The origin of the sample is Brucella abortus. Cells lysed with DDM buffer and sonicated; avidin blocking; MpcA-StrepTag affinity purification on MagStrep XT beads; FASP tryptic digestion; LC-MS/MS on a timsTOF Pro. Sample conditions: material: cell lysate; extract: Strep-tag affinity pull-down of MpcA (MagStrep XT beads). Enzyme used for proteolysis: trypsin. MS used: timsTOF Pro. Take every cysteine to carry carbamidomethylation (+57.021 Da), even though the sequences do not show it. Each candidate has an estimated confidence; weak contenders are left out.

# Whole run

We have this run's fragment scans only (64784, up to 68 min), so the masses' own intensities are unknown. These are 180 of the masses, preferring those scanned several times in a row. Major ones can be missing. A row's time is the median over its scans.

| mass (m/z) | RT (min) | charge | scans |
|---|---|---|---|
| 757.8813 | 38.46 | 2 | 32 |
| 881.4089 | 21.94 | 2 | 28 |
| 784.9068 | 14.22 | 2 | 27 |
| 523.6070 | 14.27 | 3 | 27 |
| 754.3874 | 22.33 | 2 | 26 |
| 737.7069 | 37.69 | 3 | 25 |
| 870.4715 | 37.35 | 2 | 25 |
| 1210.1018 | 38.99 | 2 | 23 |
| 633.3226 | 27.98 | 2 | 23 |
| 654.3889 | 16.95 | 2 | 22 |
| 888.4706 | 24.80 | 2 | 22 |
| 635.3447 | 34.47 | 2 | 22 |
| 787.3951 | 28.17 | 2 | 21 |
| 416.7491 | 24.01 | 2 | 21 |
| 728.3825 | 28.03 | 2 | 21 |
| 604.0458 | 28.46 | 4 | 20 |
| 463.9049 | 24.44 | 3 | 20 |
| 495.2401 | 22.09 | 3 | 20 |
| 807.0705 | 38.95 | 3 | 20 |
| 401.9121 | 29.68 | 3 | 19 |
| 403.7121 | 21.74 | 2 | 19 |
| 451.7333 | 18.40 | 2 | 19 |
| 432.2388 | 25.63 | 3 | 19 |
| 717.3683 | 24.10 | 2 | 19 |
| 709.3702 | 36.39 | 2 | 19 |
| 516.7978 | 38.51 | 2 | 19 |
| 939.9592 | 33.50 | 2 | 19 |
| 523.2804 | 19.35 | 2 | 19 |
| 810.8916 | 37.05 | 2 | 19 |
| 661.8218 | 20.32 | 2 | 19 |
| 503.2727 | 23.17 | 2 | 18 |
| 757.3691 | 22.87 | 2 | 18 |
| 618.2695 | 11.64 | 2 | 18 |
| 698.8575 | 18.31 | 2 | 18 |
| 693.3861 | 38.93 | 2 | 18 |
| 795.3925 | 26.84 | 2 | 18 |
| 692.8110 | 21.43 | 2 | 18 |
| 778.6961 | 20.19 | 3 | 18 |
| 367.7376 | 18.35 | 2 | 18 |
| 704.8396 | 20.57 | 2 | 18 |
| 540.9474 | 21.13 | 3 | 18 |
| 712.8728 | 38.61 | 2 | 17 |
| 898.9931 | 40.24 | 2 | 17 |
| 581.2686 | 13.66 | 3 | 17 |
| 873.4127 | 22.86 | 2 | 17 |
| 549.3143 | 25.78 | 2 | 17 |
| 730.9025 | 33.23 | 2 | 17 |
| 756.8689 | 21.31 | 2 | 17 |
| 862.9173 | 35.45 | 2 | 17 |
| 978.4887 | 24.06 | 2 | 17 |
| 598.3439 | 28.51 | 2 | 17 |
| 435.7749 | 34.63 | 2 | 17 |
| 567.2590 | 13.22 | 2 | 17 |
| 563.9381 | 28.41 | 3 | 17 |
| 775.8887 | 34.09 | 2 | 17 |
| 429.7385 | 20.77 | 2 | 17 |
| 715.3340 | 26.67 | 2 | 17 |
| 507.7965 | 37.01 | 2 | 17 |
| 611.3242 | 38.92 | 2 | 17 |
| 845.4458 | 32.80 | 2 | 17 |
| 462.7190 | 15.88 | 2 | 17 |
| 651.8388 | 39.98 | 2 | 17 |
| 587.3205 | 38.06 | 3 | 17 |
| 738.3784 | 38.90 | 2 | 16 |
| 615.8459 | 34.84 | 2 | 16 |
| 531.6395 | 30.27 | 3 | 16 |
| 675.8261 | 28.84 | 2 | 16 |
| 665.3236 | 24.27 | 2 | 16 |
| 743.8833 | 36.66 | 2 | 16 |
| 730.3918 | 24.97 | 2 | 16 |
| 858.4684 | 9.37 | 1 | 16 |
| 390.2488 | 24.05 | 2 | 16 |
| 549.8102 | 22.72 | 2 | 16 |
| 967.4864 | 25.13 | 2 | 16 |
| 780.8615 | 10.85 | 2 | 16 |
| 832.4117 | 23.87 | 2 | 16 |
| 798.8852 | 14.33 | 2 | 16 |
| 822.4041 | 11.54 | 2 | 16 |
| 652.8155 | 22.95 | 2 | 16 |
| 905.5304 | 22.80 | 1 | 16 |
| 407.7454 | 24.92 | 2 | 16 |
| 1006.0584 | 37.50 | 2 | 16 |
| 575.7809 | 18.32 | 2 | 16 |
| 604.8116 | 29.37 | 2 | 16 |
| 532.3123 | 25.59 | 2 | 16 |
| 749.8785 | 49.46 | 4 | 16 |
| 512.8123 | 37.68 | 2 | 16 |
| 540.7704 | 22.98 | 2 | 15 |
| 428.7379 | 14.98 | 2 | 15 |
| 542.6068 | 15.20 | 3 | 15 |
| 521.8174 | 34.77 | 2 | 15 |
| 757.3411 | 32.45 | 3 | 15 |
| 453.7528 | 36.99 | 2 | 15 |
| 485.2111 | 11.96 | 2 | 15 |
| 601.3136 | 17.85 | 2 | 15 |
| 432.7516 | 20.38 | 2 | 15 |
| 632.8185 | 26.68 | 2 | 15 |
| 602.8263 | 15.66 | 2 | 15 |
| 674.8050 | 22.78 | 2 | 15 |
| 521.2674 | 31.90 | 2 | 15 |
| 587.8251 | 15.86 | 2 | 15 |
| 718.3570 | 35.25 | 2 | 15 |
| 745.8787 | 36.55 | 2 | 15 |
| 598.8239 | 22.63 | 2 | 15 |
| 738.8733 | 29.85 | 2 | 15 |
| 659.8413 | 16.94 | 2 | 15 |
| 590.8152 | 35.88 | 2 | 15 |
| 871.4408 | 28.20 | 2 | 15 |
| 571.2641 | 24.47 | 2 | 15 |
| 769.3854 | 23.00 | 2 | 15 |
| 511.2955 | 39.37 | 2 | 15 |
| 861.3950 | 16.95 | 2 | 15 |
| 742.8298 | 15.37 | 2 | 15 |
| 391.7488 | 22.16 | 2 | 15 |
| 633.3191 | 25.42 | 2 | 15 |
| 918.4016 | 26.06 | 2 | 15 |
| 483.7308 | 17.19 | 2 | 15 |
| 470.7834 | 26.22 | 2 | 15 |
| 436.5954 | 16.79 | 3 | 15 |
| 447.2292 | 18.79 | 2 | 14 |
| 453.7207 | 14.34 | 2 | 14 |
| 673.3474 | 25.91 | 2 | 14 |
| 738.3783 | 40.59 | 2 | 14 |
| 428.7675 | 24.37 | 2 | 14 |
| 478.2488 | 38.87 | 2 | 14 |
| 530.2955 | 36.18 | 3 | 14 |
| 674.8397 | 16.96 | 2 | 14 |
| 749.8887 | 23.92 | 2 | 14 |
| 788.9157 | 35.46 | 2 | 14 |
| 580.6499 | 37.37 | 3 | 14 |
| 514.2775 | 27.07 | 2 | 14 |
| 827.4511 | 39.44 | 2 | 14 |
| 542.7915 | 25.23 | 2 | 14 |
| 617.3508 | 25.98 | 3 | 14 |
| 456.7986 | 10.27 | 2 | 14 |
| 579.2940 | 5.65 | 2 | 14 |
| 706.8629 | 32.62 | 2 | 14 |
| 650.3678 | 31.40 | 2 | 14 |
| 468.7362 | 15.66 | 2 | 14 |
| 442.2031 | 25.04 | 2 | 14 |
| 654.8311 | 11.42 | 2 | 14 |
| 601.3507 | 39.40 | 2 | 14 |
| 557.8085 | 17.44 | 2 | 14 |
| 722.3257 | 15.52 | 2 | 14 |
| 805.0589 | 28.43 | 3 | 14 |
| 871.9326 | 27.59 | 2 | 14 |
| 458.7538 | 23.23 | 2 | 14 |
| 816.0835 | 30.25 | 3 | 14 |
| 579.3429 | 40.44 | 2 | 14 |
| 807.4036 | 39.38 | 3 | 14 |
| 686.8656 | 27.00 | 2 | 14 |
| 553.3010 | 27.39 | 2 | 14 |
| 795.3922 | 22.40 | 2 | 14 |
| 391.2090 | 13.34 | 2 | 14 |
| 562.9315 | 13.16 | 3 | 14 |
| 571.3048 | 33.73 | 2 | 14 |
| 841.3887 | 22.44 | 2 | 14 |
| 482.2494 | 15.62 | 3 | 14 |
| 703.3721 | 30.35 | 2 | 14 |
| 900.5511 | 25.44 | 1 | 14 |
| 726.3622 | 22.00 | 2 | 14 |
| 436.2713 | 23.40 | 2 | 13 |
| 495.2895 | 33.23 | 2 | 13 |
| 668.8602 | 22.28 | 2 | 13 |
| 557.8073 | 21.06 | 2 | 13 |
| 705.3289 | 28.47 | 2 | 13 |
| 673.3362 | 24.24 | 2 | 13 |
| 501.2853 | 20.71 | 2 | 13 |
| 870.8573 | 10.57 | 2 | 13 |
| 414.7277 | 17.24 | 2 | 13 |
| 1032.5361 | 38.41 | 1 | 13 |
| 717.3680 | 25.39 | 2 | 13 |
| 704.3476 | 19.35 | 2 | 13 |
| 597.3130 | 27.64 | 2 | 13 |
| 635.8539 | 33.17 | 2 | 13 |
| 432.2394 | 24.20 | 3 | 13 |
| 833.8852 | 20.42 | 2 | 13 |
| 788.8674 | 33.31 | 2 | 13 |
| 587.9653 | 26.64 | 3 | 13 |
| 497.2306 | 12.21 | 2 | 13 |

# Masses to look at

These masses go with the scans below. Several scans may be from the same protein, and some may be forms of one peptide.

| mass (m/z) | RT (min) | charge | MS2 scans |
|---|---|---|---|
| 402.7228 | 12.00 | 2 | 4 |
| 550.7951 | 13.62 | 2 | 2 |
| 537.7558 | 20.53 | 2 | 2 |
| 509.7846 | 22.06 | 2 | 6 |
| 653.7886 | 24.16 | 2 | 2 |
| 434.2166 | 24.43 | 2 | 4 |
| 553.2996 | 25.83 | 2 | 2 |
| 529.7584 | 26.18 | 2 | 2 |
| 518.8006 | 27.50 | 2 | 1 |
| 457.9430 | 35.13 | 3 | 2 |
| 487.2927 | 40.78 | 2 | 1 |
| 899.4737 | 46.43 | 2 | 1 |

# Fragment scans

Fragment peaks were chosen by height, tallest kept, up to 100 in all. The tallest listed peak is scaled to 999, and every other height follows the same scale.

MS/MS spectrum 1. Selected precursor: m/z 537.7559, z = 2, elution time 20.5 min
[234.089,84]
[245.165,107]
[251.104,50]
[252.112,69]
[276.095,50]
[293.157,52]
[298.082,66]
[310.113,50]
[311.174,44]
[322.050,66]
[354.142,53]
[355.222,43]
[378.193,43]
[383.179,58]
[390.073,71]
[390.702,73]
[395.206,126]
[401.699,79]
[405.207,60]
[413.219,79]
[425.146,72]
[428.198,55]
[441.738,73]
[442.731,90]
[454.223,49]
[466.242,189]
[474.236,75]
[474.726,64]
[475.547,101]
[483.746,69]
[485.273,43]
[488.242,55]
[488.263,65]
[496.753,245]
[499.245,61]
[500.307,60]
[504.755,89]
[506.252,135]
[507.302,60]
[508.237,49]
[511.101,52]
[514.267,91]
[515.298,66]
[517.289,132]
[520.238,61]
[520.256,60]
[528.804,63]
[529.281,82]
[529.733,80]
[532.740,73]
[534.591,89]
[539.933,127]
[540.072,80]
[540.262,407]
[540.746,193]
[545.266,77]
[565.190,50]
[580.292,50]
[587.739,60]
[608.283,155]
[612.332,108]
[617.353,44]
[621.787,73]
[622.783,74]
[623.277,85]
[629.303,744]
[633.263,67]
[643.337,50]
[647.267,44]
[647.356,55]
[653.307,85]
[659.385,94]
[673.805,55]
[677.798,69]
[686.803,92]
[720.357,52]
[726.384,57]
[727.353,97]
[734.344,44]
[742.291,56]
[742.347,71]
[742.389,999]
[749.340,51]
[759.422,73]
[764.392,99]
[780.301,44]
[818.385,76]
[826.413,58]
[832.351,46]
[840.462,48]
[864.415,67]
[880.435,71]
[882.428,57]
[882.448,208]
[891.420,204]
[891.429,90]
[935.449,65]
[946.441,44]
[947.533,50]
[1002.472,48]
Interpretation: GAGM[Oxidation]LYAGYR (99%)
From: Uroporphyrinogen decarboxylase (hemE, Q57AJ2)
Ions assigned: 395.21 (y_3) | 428.20 (b_5-H2O) | 466.24 (y_4) | 629.30 (y_5) | 742.39 (y_6) | 882.45 (y_8-CH4SO) | 946.44 (y_8)

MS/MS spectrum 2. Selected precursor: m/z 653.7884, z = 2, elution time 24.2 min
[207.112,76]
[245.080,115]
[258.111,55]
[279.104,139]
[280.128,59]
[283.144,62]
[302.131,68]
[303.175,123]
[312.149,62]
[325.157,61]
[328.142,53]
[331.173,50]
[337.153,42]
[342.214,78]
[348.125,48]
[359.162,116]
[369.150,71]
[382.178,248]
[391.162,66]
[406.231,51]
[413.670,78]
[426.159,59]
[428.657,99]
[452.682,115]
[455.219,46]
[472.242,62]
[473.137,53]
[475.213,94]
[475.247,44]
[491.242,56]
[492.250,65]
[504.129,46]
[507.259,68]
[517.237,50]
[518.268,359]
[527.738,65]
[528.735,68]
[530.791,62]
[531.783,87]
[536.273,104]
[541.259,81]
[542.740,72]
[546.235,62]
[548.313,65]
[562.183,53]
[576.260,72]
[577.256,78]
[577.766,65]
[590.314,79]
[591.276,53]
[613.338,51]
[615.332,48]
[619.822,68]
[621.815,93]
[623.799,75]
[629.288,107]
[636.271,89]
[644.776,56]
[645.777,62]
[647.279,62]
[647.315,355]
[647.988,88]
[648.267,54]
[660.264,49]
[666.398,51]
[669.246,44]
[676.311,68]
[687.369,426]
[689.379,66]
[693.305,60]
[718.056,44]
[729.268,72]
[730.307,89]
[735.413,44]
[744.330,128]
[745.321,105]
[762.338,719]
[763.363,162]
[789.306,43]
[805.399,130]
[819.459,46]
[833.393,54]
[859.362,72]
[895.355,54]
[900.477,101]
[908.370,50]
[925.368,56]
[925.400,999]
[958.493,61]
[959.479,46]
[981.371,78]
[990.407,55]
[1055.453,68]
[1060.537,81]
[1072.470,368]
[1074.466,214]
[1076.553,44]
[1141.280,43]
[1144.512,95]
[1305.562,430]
Interpretation: YAFYDENTAGR (99%)
From: CscK, fructokinase (cscK, Q57FQ6)
Ions assigned: 207.11 (a_2) | 303.18 (y_3) | 382.18 (b_3) | 518.27 (y_5) | 527.74 (y_9-H2O^2) | 629.29 (y_6-H2O) | 644.78 (parent-H2O^2) | 647.32 (y_6) | 660.26 (b_5) | 744.33 (y_7-H2O) | 745.32 (y_7-NH3) | 762.34 (y_7) | 789.31 (b_6) | 908.37 (y_8-NH3) | 925.40 (y_8) | 1055.45 (y_9-NH3) | 1072.47 (y_9)

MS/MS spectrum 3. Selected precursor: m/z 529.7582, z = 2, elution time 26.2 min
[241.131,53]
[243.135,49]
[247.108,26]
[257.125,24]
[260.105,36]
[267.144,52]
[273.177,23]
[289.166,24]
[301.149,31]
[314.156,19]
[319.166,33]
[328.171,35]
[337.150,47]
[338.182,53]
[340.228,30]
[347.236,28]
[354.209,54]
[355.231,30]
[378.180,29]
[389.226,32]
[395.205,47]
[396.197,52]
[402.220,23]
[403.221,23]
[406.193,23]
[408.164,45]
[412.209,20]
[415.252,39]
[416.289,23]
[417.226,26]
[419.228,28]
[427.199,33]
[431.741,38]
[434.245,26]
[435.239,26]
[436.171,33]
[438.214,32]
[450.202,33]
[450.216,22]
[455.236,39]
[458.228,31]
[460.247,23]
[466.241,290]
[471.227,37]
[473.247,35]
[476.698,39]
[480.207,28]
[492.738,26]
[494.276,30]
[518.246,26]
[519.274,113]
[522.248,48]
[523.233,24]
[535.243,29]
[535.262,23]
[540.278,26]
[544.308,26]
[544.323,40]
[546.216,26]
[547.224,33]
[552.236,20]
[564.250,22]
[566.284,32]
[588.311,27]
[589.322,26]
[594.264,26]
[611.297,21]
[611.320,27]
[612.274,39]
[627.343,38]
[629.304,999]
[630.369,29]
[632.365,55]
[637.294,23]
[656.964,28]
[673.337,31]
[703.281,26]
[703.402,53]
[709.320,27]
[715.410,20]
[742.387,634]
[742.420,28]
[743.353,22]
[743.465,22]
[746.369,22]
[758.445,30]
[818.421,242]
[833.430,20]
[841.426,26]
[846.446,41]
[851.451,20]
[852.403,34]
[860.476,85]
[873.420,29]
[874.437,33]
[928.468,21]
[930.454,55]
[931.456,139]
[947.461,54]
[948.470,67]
Relative to scan 1, the neutral mass is about 16.00 Da lighter. The peaks in common include that scan's y_3, y_4, y_5 and y_6. Moved by the same mass: scan 1's y_8 to 930.45.
Interpretation: GAGMLYAGYR (99%)
From: Uroporphyrinogen decarboxylase (hemE, Q57AJ2)
Ions assigned: 260.11 (internal AGM) | 338.18 (y_2) | 378.18 (y_3-NH3) | 395.21 (y_3) | 466.24 (y_4) | 492.74 (y_9-NH3^2) | 612.27 (y_5-NH3) | 629.30 (y_5) | 742.39 (y_6) | 873.42 (y_7) | 930.45 (y_8)

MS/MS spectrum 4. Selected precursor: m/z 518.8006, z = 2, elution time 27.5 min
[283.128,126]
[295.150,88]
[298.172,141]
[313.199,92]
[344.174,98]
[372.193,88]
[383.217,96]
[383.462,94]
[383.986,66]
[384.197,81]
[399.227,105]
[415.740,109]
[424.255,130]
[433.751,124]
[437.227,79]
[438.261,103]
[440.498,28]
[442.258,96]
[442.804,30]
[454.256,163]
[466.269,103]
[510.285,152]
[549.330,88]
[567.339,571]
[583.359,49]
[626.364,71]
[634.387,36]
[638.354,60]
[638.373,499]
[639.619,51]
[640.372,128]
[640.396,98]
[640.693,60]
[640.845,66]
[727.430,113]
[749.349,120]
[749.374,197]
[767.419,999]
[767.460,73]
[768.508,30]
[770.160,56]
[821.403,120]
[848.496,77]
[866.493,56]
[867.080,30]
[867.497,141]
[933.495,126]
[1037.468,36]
Interpretation: GLVEALAAHR (99%)
From: Serine/threonine protein kinase (BruAb1_1407, Q57C97)
Ions assigned: 295.15 (y_2-NH3) | 383.22 (y_3) | 399.23 (b_4) | 433.75 (y_8^2) | 437.23 (y_4-NH3) | 454.26 (y_4) | 510.29 (parent-NH3^2) | 567.34 (y_5) | 638.37 (y_6) | 767.42 (y_7) | 866.49 (y_8)

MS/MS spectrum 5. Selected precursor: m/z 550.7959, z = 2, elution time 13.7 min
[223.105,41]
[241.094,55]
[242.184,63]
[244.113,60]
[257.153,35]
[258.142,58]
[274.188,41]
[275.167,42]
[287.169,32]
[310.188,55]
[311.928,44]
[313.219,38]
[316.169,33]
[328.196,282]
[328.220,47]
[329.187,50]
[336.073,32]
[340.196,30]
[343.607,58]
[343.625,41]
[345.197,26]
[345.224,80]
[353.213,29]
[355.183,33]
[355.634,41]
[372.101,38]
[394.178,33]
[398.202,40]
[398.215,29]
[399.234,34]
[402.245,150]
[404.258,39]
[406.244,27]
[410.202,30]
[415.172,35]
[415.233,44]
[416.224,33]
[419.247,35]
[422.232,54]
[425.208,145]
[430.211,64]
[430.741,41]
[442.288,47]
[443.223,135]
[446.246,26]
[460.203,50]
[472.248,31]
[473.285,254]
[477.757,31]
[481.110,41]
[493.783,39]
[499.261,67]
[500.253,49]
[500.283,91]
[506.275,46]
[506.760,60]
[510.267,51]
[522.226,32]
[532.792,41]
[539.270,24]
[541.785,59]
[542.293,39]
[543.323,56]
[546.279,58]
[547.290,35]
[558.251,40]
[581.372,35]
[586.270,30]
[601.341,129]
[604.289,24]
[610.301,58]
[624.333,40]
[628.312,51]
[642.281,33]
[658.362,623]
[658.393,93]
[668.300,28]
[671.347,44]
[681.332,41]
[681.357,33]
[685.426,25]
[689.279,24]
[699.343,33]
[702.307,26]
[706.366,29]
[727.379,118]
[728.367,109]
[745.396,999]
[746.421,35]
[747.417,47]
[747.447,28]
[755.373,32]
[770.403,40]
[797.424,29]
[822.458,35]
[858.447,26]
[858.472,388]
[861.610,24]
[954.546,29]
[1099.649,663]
Interpretation: not identified

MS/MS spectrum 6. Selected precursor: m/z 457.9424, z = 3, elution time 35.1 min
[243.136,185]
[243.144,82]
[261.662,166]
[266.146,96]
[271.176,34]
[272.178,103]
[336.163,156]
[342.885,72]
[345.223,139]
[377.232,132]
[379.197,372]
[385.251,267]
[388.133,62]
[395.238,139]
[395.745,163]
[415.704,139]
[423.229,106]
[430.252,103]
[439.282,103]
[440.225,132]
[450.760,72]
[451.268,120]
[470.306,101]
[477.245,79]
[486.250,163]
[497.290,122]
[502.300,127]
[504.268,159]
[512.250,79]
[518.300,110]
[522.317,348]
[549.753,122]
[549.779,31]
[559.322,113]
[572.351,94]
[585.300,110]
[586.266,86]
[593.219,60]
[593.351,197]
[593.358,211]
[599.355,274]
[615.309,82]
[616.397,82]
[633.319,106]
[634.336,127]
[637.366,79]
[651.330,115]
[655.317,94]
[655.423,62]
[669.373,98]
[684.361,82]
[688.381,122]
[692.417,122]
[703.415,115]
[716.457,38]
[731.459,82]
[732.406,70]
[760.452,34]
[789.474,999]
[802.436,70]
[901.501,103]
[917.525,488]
Interpretation: VELIQPVAHLPR (99%)
From: Serine/threonine protein kinase (BruAb1_1407, Q57C97)
Ions assigned: 261.66 (y_4^2) | 385.25 (y_3) | 395.24 (y_7^2) | 450.76 (y_8-NH3^2) | 522.32 (y_4) | 572.35 (y_10^2) | 593.35 (y_5) | 599.36 (b_11^2) | 692.42 (y_6) | 789.47 (y_7) | 917.53 (y_8)

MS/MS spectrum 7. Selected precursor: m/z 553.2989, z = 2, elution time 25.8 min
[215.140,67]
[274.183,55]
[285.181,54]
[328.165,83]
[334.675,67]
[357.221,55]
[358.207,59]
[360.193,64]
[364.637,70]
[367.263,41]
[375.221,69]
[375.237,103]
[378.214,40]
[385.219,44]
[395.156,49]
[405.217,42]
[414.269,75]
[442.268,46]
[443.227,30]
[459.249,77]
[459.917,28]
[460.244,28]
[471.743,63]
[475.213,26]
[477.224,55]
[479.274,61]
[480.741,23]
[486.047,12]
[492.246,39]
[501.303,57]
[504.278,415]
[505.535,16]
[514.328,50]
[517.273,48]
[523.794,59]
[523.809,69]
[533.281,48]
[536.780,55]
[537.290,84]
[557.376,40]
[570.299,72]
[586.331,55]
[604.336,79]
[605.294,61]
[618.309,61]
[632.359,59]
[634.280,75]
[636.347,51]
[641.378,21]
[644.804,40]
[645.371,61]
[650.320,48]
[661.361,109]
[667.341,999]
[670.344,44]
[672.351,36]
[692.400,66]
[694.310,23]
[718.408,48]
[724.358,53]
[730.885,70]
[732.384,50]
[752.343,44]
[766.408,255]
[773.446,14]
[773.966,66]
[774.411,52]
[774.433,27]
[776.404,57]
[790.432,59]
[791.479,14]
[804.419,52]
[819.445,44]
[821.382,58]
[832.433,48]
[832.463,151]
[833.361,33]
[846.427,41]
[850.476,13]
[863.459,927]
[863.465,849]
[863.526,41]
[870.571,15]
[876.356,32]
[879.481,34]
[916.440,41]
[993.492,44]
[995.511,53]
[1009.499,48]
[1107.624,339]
Interpretation: LEPVYETVR (99%)
From: Uroporphyrinogen decarboxylase (hemE, Q57AJ2)
Ions assigned: 215.14 (a_2) | 274.18 (y_2) | 357.22 (y_3-H2O) | 358.21 (y_3-NH3) | 360.19 (internal PVY) | 375.24 (y_3) | 504.28 (y_4) | 650.32 (y_5-NH3) | 667.34 (y_5) | 766.41 (y_6) | 846.43 (y_7-NH3) | 863.47 (y_7)

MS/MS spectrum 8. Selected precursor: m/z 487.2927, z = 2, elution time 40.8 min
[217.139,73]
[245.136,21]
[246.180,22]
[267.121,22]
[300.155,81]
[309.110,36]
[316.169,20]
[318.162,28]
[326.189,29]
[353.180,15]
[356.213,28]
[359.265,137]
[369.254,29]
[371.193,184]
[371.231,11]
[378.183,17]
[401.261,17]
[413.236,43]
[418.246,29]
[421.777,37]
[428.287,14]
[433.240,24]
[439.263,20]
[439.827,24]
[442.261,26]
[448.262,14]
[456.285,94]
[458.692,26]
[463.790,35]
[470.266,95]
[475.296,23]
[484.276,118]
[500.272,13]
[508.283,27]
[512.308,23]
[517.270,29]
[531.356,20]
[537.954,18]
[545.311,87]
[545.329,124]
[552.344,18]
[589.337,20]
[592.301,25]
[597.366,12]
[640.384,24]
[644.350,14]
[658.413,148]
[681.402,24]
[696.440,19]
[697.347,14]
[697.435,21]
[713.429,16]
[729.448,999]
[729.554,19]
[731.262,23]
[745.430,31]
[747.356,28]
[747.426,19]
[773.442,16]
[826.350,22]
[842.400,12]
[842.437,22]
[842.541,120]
Interpretation: MIALADIVK (99%)
From: CscK, fructokinase (cscK, Q57FQ6)
Ions assigned: 217.14 (a_2) | 245.14 (b_2) | 246.18 (y_2) | 300.16 (internal LAD) | 316.17 (b_3) | 359.27 (y_3) | 371.19 (internal ALAD) | 413.24 (internal LADI) | 421.78 (y_8^2) | 456.29 (y_4-H2O) | 545.33 (y_5) | 658.41 (y_6) | 729.45 (y_7) | 842.54 (y_8)

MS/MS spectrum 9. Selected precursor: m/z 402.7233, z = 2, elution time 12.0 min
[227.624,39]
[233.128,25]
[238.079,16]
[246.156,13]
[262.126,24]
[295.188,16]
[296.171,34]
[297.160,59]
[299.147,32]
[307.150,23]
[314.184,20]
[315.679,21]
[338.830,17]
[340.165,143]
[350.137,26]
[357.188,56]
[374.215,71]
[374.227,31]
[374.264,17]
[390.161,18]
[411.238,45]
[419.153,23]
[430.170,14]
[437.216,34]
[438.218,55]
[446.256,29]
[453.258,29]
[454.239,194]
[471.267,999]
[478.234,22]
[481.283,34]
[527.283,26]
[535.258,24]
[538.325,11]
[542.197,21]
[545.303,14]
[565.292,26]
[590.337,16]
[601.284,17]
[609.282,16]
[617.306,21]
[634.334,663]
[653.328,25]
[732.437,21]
Interpretation: AVYPQAR (99%)
From: Uroporphyrinogen decarboxylase (hemE, Q57AJ2)
Ions assigned: 227.62 (y_4-NH3^2) | 246.16 (y_2) | 357.19 (y_3-NH3) | 374.22 (y_3) | 453.26 (y_4-H2O) | 454.24 (y_4-NH3) | 471.27 (y_4) | 617.31 (y_5-NH3) | 634.33 (y_5)

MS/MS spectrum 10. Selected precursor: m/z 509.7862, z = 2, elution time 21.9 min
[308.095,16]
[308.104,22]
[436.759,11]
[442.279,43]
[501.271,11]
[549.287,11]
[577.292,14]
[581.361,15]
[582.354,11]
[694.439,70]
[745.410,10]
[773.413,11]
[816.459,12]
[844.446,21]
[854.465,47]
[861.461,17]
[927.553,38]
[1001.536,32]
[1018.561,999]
Interpretation: FCIRPVAR (99%)
From: Uroporphyrinogen decarboxylase (hemE, Q57AJ2)
Ions assigned: 308.10 (b_2) | 442.28 (y_4) | 501.27 (parent-NH3^2) | 577.29 (b_4) | 581.36 (y_5-NH3) | 694.44 (y_6-NH3) | 773.41 (b_6) | 816.46 (a_7) | 844.45 (b_7) | 854.47 (y_7-NH3) | 1018.56 (parent)

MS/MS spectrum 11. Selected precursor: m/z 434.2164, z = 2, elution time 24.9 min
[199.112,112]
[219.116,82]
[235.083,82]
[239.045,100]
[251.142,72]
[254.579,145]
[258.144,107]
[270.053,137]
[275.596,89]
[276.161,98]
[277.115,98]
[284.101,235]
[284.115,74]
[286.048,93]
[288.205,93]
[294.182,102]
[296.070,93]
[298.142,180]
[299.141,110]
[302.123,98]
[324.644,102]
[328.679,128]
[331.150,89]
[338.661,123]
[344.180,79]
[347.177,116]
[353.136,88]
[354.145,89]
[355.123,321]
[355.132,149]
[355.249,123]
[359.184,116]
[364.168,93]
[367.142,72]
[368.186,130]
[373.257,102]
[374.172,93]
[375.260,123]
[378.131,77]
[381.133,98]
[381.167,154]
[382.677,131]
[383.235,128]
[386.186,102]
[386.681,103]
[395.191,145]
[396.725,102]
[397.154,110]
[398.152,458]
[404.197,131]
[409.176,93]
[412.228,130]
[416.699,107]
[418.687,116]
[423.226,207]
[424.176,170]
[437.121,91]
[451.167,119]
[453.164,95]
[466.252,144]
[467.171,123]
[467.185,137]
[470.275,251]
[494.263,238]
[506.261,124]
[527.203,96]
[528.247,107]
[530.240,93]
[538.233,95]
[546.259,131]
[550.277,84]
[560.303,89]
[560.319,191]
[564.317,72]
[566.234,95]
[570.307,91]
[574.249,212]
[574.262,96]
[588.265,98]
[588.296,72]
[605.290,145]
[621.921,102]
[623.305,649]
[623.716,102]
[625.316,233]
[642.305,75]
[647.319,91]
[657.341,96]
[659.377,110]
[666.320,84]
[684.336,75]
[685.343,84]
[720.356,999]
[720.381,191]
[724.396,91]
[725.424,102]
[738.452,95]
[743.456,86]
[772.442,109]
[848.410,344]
Interpretation: FPEAFEK (95%)
From: Uroporphyrinogen decarboxylase (hemE, Q57AJ2)
Ions assigned: 258.14 (y_2-H2O) | 374.17 (b_3) | 423.23 (y_3) | 494.26 (y_4) | 605.29 (y_5-H2O) | 623.31 (y_5) | 720.36 (y_6)

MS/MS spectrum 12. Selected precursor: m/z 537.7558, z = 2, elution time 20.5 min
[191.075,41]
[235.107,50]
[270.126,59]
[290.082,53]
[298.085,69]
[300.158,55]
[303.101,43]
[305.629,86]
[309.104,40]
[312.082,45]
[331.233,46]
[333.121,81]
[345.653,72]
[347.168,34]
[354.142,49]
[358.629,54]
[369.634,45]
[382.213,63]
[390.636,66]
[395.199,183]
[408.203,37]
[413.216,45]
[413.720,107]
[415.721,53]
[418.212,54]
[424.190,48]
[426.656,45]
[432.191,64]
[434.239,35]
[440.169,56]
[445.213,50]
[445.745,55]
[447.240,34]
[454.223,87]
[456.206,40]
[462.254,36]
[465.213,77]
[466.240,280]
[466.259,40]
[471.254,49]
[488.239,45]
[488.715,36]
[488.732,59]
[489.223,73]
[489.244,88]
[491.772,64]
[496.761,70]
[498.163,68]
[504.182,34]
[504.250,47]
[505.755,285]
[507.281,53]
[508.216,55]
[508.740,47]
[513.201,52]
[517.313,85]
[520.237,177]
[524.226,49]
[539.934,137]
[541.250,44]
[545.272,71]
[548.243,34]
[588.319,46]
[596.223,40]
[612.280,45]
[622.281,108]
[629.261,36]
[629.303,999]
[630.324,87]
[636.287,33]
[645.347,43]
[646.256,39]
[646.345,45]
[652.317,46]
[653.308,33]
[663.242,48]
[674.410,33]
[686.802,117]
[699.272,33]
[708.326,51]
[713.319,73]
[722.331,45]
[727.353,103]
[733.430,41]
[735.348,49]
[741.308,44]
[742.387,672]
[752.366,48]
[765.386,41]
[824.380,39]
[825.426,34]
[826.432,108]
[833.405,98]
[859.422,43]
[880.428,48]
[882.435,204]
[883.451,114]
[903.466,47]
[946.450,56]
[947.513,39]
Same precursor as scan 1 and at about the same time. Shared peaks include that scan's y_3, y_4, y_5, y_6 and y_8.
Interpretation: GAGM[Oxidation]LYAGYR (99%)
From: Uroporphyrinogen decarboxylase (hemE, Q57AJ2)
Ions assigned: 333.12 (b_4) | 395.20 (y_3) | 413.22 (y_7-CH4SO^2) | 424.19 (internal M[Oxidation]LY) | 445.21 (y_7^2) | 465.21 (y_8-NH3^2) | 466.24 (y_4) | 505.76 (parent-CH4SO^2) | 545.27 (b_6-CH4SO) | 612.28 (y_5-NH3) | 629.30 (y_5) | 742.39 (y_6) | 825.43 (y_7-CH4SO) | 946.45 (y_8)

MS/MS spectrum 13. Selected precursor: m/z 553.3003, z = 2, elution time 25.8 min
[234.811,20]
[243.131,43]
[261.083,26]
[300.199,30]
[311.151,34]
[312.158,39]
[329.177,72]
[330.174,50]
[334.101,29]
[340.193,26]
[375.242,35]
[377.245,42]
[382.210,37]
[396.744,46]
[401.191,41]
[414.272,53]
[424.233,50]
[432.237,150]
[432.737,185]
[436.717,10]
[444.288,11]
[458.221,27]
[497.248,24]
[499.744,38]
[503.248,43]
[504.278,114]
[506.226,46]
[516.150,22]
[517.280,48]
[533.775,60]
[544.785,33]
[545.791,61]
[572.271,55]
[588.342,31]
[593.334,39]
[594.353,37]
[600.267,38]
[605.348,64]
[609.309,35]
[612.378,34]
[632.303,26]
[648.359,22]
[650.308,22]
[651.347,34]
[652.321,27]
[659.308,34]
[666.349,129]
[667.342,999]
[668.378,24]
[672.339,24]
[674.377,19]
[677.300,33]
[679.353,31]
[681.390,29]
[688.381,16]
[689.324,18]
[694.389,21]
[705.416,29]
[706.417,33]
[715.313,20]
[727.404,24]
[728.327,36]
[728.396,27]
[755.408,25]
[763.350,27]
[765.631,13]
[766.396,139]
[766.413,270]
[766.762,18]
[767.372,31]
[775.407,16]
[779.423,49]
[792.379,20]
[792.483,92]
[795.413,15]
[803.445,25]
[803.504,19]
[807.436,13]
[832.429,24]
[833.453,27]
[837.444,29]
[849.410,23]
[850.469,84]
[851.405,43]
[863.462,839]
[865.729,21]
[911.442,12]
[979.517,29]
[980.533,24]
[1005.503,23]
The same precursor as scan 7 and at about the same time. Shared peaks include that scan's y_3, y_4, y_5, y_6 and y_7.
Interpretation: LEPVYETVR (99%)
From: Uroporphyrinogen decarboxylase (hemE, Q57AJ2)
Ions assigned: 243.13 (b_2) | 340.19 (b_3) | 375.24 (y_3) | 432.24 (y_7^2) | 504.28 (y_4) | 544.79 (parent-NH3^2) | 650.31 (y_5-NH3) | 667.34 (y_5) | 766.41 (y_6) | 863.46 (y_7)

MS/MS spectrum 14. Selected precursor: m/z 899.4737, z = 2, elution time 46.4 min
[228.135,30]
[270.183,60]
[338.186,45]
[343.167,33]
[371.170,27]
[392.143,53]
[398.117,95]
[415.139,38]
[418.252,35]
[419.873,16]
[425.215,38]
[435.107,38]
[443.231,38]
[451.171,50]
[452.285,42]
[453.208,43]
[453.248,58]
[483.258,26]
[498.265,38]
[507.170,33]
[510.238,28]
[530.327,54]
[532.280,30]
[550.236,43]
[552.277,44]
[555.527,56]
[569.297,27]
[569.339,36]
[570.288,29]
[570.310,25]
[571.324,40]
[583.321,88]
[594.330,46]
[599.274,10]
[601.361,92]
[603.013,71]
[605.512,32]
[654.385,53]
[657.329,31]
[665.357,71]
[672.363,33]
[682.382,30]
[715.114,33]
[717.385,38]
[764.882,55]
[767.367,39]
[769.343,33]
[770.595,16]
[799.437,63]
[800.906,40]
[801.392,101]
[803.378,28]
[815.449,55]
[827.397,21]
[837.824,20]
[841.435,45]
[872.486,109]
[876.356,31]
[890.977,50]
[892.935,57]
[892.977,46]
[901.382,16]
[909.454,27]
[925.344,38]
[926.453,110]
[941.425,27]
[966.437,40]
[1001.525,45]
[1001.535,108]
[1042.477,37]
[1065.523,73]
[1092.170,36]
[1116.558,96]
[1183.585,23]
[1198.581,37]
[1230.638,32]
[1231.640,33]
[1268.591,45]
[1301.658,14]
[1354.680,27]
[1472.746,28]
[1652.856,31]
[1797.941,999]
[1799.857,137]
Interpretation: VVAGGNALDEGVDAILER (99%)
From: Uroporphyrinogen decarboxylase (hemE, Q57AJ2)
Ions assigned: 228.14 (internal VAG) | 270.18 (b_3) | 498.27 (b_6) | 530.33 (y_4) | 552.28 (b_7-NH3) | 569.30 (b_7) | 601.36 (y_5) | 665.36 (b_8-NH3) | 682.38 (b_8) | 764.88 (y_15^2) | 815.45 (y_7) | 841.44 (y_17-NH3^2) | 872.49 (y_8) | 926.45 (b_10) | 966.44 (b_11-NH3) | 1001.53 (y_9) | 1065.52 (b_12-NH3) | 1116.56 (y_10) | 1268.59 (b_14)

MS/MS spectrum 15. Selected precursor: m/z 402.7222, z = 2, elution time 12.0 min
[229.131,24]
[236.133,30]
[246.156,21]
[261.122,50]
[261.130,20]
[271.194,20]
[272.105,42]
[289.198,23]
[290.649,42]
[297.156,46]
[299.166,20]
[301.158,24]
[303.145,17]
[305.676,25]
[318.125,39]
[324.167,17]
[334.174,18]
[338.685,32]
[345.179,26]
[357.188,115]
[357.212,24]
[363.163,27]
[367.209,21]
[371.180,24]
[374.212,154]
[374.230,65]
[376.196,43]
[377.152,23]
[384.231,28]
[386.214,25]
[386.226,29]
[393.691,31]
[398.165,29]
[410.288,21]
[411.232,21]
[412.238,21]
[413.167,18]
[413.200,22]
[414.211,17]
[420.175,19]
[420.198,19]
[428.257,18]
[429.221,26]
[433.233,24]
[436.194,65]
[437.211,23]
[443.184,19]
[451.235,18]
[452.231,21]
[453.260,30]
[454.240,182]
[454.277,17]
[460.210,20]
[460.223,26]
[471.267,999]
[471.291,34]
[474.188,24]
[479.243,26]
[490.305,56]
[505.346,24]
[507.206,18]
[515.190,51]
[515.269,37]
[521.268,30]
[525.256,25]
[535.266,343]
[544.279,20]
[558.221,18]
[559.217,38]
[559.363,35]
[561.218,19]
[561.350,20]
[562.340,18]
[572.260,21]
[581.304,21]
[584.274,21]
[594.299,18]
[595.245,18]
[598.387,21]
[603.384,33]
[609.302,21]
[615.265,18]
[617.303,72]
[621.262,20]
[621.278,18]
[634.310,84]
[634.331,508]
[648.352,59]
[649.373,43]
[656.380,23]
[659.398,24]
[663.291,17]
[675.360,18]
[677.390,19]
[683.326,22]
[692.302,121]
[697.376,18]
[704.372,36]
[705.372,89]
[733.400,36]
Same precursor as scan 9 and at about the same time. Shared peaks include scan 9's y_2, y_3, y_4 and y_5.
Interpretation: AVYPQAR (99%)
From: Uroporphyrinogen decarboxylase (hemE, Q57AJ2)
Ions assigned: 229.13 (y_2-NH3) | 236.13 (y_4^2) | 246.16 (y_2) | 261.12 (internal YP) | 297.16 (internal PQA) | 334.17 (b_3) | 357.19 (y_3-NH3) | 367.21 (y_6^2) | 374.21 (y_3) | 454.24 (y_4-NH3) | 471.27 (y_4) | 617.30 (y_5-NH3) | 634.33 (y_5) | 733.40 (y_6)

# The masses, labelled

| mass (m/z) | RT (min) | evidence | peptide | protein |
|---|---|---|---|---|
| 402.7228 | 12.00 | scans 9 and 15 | AVYPQAR | hemE |
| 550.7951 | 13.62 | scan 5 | unlabelled | - |
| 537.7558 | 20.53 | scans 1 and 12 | GAGM[Oxidation]LYAGYR | hemE |
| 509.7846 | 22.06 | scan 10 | FCIRPVAR | hemE |
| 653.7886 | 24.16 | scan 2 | YAFYDENTAGR | cscK |
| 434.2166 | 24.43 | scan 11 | FPEAFEK | hemE |
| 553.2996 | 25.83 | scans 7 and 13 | LEPVYETVR | hemE |
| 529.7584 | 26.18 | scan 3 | GAGMLYAGYR | hemE |
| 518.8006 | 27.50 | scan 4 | GLVEALAAHR | Serine/threonine protein kinase (Q57C97) |
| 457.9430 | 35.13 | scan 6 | VELIQPVAHLPR | Serine/threonine protein kinase (Q57C97) |
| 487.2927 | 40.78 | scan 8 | MIALADIVK | cscK |
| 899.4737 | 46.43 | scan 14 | VVAGGNALDEGVDAILER | hemE |

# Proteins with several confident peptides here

- Scans 1, 3, 7, 9, 10, 11, 12, 13, 14 and 15: 6 peptides of Uroporphyrinogen decarboxylase (hemE, Q57AJ2). These scans cover residues 115-123, 168-174, 216-223, 230-236, 243-252 and 289-306 of its 341 residues.
- Scans 2 and 8: 2 peptides of CscK, fructokinase (cscK, Q57FQ6). These scans cover residues 96-106 and 176-184 of its 308 residues.
- Scans 4 and 6: 2 peptides of Serine/threonine protein kinase (BruAb1_1407, Q57C97). These scans cover residues 292-303 and 337-346 of its 358 residues.